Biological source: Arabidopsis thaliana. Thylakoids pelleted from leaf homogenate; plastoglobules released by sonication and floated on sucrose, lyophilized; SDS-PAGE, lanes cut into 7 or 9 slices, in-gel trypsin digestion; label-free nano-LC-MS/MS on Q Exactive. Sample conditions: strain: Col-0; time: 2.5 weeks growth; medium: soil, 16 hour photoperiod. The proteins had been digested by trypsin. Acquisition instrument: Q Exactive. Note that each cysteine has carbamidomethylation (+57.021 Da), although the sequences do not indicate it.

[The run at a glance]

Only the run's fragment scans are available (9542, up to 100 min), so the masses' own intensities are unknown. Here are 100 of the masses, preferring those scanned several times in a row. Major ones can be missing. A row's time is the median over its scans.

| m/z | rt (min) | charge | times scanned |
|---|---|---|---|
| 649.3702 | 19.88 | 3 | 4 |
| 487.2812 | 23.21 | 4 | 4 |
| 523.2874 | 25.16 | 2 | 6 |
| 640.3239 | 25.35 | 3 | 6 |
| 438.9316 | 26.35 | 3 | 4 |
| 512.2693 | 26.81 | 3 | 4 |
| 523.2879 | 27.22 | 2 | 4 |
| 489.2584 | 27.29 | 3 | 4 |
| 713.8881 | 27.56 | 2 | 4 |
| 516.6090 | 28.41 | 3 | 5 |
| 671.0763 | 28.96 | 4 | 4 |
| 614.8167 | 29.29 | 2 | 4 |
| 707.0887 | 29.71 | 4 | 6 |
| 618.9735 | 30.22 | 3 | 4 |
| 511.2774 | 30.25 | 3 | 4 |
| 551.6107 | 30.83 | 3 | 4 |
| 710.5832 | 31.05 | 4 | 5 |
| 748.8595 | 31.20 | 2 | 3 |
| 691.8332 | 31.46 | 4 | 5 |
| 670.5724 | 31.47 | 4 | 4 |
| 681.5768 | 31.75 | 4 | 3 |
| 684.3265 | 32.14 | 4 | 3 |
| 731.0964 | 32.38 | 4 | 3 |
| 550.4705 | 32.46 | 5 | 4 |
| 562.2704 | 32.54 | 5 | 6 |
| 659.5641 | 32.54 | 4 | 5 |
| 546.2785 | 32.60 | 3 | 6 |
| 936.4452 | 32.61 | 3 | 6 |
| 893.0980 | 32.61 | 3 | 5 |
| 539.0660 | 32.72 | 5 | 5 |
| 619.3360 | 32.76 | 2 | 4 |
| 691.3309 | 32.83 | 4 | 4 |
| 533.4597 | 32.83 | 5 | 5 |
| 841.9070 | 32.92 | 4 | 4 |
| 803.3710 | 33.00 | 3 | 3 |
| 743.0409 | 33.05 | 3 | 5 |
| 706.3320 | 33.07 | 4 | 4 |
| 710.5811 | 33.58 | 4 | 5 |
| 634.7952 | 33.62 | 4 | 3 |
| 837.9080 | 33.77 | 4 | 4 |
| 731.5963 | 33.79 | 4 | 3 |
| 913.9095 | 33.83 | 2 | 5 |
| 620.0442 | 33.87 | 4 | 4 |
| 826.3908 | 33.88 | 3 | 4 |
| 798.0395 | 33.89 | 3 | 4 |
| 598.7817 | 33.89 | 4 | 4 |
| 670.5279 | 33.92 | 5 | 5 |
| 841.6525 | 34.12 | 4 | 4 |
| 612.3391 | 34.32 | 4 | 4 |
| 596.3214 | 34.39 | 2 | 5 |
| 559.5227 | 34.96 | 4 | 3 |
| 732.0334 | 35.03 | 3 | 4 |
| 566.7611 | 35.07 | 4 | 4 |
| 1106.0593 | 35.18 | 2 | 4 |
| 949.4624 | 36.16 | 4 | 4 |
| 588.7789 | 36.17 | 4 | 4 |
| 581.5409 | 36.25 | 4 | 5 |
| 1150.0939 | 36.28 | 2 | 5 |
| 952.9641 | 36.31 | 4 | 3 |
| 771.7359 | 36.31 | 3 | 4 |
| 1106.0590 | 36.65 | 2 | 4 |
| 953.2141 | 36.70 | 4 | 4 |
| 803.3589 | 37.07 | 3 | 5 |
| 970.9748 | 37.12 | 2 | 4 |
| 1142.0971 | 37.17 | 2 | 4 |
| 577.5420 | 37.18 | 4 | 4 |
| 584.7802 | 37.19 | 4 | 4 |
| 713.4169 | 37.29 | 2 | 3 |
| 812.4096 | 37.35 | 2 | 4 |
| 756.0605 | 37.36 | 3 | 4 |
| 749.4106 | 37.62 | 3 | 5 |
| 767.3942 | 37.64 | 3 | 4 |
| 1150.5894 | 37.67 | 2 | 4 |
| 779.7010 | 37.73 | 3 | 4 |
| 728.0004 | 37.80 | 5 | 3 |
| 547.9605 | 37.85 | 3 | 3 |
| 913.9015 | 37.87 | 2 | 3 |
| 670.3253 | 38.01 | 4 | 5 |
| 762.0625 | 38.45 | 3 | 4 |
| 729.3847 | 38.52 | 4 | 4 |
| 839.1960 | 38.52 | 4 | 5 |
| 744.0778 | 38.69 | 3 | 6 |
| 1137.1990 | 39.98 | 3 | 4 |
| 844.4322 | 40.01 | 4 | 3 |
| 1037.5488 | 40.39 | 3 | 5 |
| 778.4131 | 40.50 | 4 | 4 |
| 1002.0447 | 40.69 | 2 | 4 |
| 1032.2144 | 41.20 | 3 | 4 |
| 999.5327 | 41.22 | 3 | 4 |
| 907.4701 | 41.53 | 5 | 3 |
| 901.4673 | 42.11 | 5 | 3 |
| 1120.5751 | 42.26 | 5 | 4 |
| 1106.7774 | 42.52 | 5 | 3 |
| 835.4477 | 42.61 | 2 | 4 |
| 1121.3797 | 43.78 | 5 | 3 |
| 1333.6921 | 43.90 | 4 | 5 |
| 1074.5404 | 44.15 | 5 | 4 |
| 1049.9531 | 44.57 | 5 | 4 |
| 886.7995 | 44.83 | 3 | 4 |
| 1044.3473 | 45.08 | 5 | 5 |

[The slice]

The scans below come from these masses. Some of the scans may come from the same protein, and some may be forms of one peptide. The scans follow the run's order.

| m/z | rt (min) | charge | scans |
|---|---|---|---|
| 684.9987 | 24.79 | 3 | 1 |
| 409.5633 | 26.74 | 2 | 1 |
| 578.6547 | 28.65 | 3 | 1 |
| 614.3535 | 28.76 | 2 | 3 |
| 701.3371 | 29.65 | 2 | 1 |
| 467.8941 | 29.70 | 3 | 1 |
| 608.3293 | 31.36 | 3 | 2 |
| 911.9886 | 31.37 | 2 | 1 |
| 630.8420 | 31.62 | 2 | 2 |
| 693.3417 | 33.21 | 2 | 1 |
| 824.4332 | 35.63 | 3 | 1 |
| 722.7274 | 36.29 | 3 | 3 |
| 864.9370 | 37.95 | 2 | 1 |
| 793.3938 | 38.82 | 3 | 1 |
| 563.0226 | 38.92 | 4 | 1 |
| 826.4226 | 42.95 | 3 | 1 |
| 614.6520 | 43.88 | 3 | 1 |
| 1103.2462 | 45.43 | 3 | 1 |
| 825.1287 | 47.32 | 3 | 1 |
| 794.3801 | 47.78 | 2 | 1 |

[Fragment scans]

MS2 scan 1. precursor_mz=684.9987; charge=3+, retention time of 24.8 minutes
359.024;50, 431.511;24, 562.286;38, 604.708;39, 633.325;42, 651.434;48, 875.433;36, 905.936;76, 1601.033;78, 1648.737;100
Suggested sequence: LEFEAHHNSINQAGSDGVK (60%)
From: TSK-associating protein 1 (TSA1, F4ICX9), if the peptide is right
Interpreted peaks: 562.286 y6; 633.325 y7; 875.433 y9; 905.936 y17^2

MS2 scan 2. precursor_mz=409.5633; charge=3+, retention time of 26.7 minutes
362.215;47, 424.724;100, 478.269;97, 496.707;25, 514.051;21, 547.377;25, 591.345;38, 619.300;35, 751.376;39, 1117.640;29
Suggested sequence: KIHPCLPSFK (90%)
From: Phosphoglucan, water dikinase, chloroplastic (GWD3, Q6ZY51)
Interpreted peaks: 478.269 y4; 591.345 y5; 751.376 y6; 424.724 y7^2; 362.215 b3-NH3; 619.300 b5-NH3

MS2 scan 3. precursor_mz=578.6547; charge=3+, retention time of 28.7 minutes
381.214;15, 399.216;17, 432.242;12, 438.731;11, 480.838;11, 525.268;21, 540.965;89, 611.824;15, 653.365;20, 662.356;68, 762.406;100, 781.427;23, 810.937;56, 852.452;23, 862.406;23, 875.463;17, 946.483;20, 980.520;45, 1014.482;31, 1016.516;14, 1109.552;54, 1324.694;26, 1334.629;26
Suggested sequence: IPTVTIEQAQKNYTK (99%)
From: Ferredoxin-dependent glutamate synthase 1, chloroplastic/mitochondrial (GLU1, Q9ZNZ7)
Interpreted peaks: 525.268 y4; 653.365 y5; 781.427 y6; 852.452 y7; 980.520 y8; 1109.552 y9; 611.824 y10^2; 762.406 y13^2; 810.937 y14^2; 662.356 b12^2

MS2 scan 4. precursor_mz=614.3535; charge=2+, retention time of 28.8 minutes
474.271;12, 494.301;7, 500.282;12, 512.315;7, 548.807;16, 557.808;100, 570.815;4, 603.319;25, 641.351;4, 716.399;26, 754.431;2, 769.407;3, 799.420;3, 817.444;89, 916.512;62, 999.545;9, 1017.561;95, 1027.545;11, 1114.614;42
Suggested sequence: IPTVTIEQAQK (99%)
From: Ferredoxin-dependent glutamate synthase 1, chloroplastic/mitochondrial (GLU1, Q9ZNZ7)
Interpreted peaks: 474.271 y4; 603.319 y5; 716.399 y6; 817.444 y7; 916.512 y8; 1017.561 y9; 1114.614 y10; 557.808 y10^2; 512.315 b5; 754.431 b7; 799.420 y7-H2O; 999.545 y9-H2O; 500.282 y9-H2O^2; 548.807 y10-H2O^2; 494.301 b5-H2O; 641.351 int. PTVTIE

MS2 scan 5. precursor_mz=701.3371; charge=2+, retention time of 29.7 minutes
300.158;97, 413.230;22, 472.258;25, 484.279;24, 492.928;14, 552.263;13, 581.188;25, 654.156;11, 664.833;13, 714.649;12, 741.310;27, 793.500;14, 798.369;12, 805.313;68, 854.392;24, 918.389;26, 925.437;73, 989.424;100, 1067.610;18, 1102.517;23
Suggested sequence: DALIALGCM(ox)EHR (90%)
From: Ferredoxin-dependent glutamate synthase 1, chloroplastic/mitochondrial (GLU1, Q9ZNZ7) (or a close relative)
Interpreted peaks: 805.313 y6; 918.389 y7; 989.424 y8; 1102.517 y9; 300.158 b3; 484.279 b5; 741.310 y6-CH4SO; 854.392 y7-CH4SO; 925.437 y8-CH4SO

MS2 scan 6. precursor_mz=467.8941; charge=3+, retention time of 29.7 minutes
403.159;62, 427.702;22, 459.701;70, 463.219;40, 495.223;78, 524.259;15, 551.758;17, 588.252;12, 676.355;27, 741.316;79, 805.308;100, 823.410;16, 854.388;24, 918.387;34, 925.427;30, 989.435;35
Same neutral mass as scan 5, in a different charge state and at about the same time. Recurring here: that scan's y6, y7 and y8.
Suggested sequence: DALIALGCM(ox)EHR (90%)
From: Ferredoxin-dependent glutamate synthase 1, chloroplastic/mitochondrial (GLU1, Q9ZNZ7) (or a close relative)
Interpreted peaks: 588.252 y4; 805.308 y6; 403.159 y6^2; 918.387 y7; 459.701 y7^2; 989.435 y8; 495.223 y8^2; 551.758 y9^2; 524.259 y4-CH4SO; 741.316 y6-CH4SO; 427.702 y7-CH4SO^2; 925.427 y8-CH4SO; 463.219 y8-CH4SO^2

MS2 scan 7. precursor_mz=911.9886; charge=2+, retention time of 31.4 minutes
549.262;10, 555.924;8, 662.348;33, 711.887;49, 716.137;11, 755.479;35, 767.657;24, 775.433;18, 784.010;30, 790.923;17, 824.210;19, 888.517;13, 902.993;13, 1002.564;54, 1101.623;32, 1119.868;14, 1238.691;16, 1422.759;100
Suggested sequence: LEASPSHVNLILSTEGR (99%)
From: Phosphoglucan, water dikinase, chloroplastic (GWD3, Q6ZY51)
Interpreted peaks: 549.262 y5; 662.348 y6; 775.433 y7; 888.517 y8; 1002.564 y9; 1101.623 y10; 1238.691 y11; 1422.759 y13; 711.887 y13^2; 790.923 y15^2; 902.993 parent-H2O^2

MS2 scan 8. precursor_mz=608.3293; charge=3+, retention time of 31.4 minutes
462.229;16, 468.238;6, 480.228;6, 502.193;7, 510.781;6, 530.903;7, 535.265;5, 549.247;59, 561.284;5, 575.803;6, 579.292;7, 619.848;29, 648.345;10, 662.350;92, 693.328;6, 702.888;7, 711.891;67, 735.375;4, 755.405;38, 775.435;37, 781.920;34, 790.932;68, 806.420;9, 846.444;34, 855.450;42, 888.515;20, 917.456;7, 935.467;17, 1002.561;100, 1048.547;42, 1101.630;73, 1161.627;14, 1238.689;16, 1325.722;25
The same neutral mass as scan 7, in a different charge state and at about the same time. Recurring here: that scan's y6, y7, y8, y9, y10, y11, y13^2 and y15^2.
Suggested sequence: LEASPSHVNLILSTEGR (99%)
From: Phosphoglucan, water dikinase, chloroplastic (GWD3, Q6ZY51)
Interpreted peaks: 462.229 y4; 662.350 y6; 775.435 y7; 888.515 y8; 1002.561 y9; 1101.630 y10; 1238.689 y11; 619.848 y11^2; 1325.722 y12; 711.891 y13^2; 755.405 y14^2; 790.932 y15^2; 855.450 y16^2; 935.467 b9; 468.238 b9^2; 1048.547 b10; 1161.627 b11; 702.888 y13-H2O^2; 781.920 y15-H2O^2; 846.444 y16-H2O^2; 917.456 b9-H2O; 535.265 int. PSHVN; 648.345 int. PSHVNL

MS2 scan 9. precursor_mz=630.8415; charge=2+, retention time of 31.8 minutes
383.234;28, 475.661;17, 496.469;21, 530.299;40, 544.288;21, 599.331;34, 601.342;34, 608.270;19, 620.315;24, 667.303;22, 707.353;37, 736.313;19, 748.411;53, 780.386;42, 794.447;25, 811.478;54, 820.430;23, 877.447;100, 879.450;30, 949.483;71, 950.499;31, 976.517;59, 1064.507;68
Suggested sequence: GVQVEFAGGGALR (90%)
From: Cleavage and polyadenylation specificity factor subunit 2 (CPSF100, Q9LKF9)
Interpreted peaks: 530.299 y6; 601.342 y7; 748.411 y8; 877.447 y9; 976.517 y10; 544.288 y11-NH3^2

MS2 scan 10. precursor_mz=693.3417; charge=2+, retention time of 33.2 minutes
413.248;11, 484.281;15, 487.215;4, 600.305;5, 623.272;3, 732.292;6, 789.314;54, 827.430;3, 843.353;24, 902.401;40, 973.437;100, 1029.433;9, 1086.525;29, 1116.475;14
Relative to scan 5, this peptide measures about 15.99 Da lighter. The peaks in common include scan 5's b5. Moved by the same mass: scan 5's y6 to 789.314, y7 to 902.401, y8 to 973.437, y9 to 1086.525.
Suggested sequence: DALIALGCMEHR (99%)
From: Ferredoxin-dependent glutamate synthase 1, chloroplastic/mitochondrial (GLU1, Q9ZNZ7) (or a close relative)
Interpreted peaks: 732.292 y5; 789.314 y6; 902.401 y7; 973.437 y8; 487.215 y8^2; 1086.525 y9; 600.305 y10^2; 484.281 b5

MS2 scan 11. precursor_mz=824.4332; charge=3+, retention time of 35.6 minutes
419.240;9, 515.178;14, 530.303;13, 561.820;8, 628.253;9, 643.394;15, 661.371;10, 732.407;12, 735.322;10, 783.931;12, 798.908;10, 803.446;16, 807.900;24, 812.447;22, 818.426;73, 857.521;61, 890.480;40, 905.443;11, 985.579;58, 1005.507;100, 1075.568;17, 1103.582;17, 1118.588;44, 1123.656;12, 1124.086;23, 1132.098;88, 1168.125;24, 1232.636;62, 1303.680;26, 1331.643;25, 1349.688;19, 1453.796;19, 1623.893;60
Suggested sequence: HAGGPWELGLTETHQTLIANGLR (99%)
From: Ferredoxin-dependent glutamate synthase 1, chloroplastic/mitochondrial (GLU1, Q9ZNZ7)
Interpreted peaks: 530.303 y5; 643.394 y6; 857.521 y8; 985.579 y9; 561.820 y10^2; 1453.796 y13; 783.931 y14^2; 1623.893 y15; 812.447 y15^2; 1103.582 y20^2; 1132.098 y21^2; 735.322 b7; 905.443 b9; 807.900 b15^2; 803.446 y15-H2O^2; 1331.643 b13-H2O; 818.426 parent-H2O^3
Probably mixed in: GSDSANLDSAAEIMIR, charge 2, m/z 825.40; its peaks: 661.371 y5; 732.407 y6; 890.480 y8; 1005.507 y9; 1118.588 y10; 1232.636 y11

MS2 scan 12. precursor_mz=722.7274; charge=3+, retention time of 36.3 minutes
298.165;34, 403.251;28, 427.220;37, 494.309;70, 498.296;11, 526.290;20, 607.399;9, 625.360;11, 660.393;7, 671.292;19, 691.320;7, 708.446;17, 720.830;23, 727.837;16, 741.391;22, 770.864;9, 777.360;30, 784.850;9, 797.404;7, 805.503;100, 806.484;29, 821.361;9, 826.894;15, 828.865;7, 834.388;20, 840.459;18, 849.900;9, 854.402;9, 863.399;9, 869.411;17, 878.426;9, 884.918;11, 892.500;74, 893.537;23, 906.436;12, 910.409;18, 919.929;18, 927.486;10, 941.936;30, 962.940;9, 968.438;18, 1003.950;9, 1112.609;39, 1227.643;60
Suggested sequence: WKPLTDVVDGYSPTLPHLK (90%)
From: Ferredoxin-dependent glutamate synthase 1, chloroplastic/mitochondrial (GLU1, Q9ZNZ7)
Interpreted peaks: 494.309 y4; 607.399 y5; 708.446 y6; 805.503 y7; 403.251 y7^2; 1112.609 y10; 1227.643 y11; 741.391 b6; 840.459 b7; 427.220 int. PLTD; 526.290 int. PLTDV; 625.360 int. PLTDVV

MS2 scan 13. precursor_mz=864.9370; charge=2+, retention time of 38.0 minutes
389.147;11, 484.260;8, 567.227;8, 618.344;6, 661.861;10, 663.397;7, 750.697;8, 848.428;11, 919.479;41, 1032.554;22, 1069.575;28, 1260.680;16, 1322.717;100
Suggested sequence: NAGPEDLIATEAMLQR (90%)
From: Phosphoglucan, water dikinase, chloroplastic (GWD3, Q6ZY51)
Interpreted peaks: 618.344 y5; 848.428 y7; 919.479 y8; 1032.554 y9; 1260.680 y11

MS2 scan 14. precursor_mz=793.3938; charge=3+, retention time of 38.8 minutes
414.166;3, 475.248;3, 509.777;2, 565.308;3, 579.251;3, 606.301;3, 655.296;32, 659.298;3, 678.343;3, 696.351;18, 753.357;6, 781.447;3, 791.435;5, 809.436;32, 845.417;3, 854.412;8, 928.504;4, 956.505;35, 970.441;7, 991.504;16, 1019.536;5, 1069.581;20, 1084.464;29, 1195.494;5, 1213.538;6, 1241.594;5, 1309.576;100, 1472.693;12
Suggested sequence: LHTGVGMIFLPQDDTFMQEAK (99%)
From: Ferredoxin-dependent glutamate synthase 1, chloroplastic/mitochondrial (GLU1, Q9ZNZ7)
Interpreted peaks: 475.248 y4; 606.301 y5; 753.357 y6; 854.412 y7; 1084.464 y9; 1309.576 y11; 655.296 y11^2; 565.308 b6; 696.351 b7; 809.436 b8; 956.505 b9; 1069.581 b10; 1195.494 y10-NH3; 678.343 b7-H2O; 791.435 b8-H2O; 928.504 a9

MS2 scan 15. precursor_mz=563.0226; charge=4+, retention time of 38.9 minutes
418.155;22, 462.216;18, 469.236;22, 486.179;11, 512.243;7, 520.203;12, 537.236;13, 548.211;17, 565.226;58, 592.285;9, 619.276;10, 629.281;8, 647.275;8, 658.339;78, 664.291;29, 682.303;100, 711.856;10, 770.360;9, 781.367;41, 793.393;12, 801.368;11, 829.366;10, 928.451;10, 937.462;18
Suggested sequence: TSDNFVYVASEVGVVPVDEAK with an aluminium ion in place of three protons (+23.958 Da) (unlocalised) (40%)
From: Ferredoxin-dependent glutamate synthase 1, chloroplastic/mitochondrial (GLU1, Q9ZNZ7), if the peptide is right
Interpreted peaks: 486.179 y4; 682.303 y6; 781.367 y7; 937.462 y9; 469.236 y9^2; 711.856 y14^2; 793.393 y15^2; 418.155 b4; 565.226 b5; 664.291 b6; 647.275 b6-NH3; 537.236 a5

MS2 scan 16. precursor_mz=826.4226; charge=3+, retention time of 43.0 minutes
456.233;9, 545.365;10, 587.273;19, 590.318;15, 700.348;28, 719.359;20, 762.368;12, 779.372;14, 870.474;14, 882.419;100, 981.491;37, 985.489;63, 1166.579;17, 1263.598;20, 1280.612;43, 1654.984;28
Suggested sequence: LGPGMMIAVDLVNGQVYENTEVK (99%)
From: Ferredoxin-dependent glutamate synthase 1, chloroplastic/mitochondrial (GLU1, Q9ZNZ7)
Interpreted peaks: 590.318 y5; 719.359 y6; 882.419 y7; 981.491 y8; 1166.579 y10; 1280.612 y11; 456.233 b5; 587.273 b6; 700.348 b7; 870.474 b9; 985.489 b10; 1263.598 y11-NH3

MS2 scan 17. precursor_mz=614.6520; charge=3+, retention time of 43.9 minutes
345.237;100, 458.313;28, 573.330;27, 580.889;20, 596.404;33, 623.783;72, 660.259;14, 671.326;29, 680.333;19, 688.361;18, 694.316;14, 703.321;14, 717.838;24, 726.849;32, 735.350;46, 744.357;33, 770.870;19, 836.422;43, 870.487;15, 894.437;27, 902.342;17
Suggested sequence: GILAQLGYNSLDDIIGR, carrying an aluminium ion in place of three protons (+23.958 Da) at an undetermined site (40%)
From: Ferredoxin-dependent glutamate synthase 1, chloroplastic/mitochondrial (GLU1, Q9ZNZ7), if the peptide is right
Interpreted peaks: 458.313 y4; 573.330 y5; 623.783 y11^2; 680.333 y12^2; 744.357 y13^2; 836.422 y15^2; 694.316 y6-H2O; 894.437 y8-H2O; 671.326 y12-H2O^2; 735.350 y13-H2O^2; 770.870 y14-H2O^2

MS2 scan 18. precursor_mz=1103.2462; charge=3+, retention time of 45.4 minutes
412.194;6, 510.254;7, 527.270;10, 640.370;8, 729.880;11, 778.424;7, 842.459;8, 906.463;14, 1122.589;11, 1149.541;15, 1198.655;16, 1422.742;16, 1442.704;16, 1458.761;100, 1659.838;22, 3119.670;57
Suggested sequence: GNILELGPENASQVILSNPVLNEGALEELM(ox)K (60%)
From: Ferredoxin-dependent glutamate synthase 1, chloroplastic/mitochondrial (GLU1, Q9ZNZ7), if the peptide is right
Interpreted peaks: 906.463 y8; 1149.541 y10; 1458.761 y13; 729.880 y13^2; 1659.838 y15; 640.370 b6; 1422.742 b14; 3119.670 y29-NH3; 510.254 b5-NH3

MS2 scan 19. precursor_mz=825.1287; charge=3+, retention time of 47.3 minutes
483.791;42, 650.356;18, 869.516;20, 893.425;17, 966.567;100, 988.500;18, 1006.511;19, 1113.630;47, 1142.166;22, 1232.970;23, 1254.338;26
Suggested sequence: LTAEYSDLLLQIFPPNVEILGK (60%)
From: Phosphoglucan, water dikinase, chloroplastic (GWD3, Q6ZY51), if the peptide is right
Interpreted peaks: 869.516 y8; 966.567 y9; 483.791 y9^2; 1113.630 y10; 893.425 b8; 1006.511 b9; 988.500 b9-H2O; 650.356 int. PPNVEI

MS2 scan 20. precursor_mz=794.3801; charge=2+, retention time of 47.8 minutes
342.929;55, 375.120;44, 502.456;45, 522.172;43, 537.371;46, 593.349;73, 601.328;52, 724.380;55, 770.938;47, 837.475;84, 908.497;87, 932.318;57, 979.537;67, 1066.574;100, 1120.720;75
Suggested sequence: DGSDFSAAIMSALFR (99%)
From: Bifunctional aspartokinase/homoserine dehydrogenase 1, chloroplastic (AKHSDH1, Q9SA18)
Interpreted peaks: 593.349 y5; 724.380 y6; 837.475 y7; 908.497 y8; 979.537 y9; 1066.574 y10; 375.120 b4

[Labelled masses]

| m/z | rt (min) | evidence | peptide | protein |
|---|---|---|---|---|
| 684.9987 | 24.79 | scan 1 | LEFEAHHNSINQAGSDGVK (uncertain) | TSA1, if the peptide is right |
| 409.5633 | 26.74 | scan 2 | KIHPCLPSFK | GWD3 |
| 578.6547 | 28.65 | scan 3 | IPTVTIEQAQKNYTK | GLU1 |
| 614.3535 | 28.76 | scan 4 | IPTVTIEQAQK | GLU1 |
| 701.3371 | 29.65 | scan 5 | DALIALGCM(ox)EHR | GLU1 (or a close relative) |
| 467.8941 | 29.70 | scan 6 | DALIALGCM(ox)EHR | GLU1 (or a close relative) |
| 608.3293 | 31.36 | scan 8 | LEASPSHVNLILSTEGR | GWD3 |
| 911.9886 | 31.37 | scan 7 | LEASPSHVNLILSTEGR | GWD3 |
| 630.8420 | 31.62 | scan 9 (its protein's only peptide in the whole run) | GVQVEFAGGGALR | CPSF100 (rests on one peptide) |
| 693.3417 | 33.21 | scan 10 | DALIALGCMEHR | GLU1 (or a close relative) |
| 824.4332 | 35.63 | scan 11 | HAGGPWELGLTETHQTLIANGLR | GLU1 |
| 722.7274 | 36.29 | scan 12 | WKPLTDVVDGYSPTLPHLK | GLU1 |
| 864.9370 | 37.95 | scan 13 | NAGPEDLIATEAMLQR | GWD3 |
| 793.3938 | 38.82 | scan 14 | LHTGVGMIFLPQDDTFMQEAK | GLU1 |
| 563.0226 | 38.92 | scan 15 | TSDNFVYVASEVGVVPVDEAK, carrying an aluminium ion in place of three protons (+23.958 Da) at an undetermined site (only a guess) | GLU1, if the peptide is right |
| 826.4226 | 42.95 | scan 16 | LGPGMMIAVDLVNGQVYENTEVK | GLU1 |
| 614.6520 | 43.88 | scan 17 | GILAQLGYNSLDDIIGR plus an aluminium ion in place of three protons (+23.958 Da), site not determined (only a guess) | GLU1, if the peptide is right |
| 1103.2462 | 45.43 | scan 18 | GNILELGPENASQVILSNPVLNEGALEELM(ox)K (uncertain) | GLU1, if the peptide is right |
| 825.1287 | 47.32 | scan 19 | LTAEYSDLLLQIFPPNVEILGK (uncertain) | GWD3, if the peptide is right |
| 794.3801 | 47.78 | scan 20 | DGSDFSAAIMSALFR | AKHSDH1 |

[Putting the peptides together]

- Scans 2, 7, 8 and 13: 3 peptides of Phosphoglucan, water dikinase, chloroplastic (GWD3, Q6ZY51). These scans cover residues 345-354, 394-409 and 793-809 of its 1196 residues. Scan 19 may belong here too.
- Scans 3, 4, 5, 6, 10, 11, 12, 14 and 16: 7 peptides of Ferredoxin-dependent glutamate synthase 1, chloroplastic/mitochondrial (GLU1, Q9ZNZ7). These scans cover residues 125-136, 175-195, 494-516, 801-815, 1012-1030 and 1175-1197 of its 1622 residues. 1 of the peptides could also come from a close relative. Scans 15, 17 and 18 may belong here too.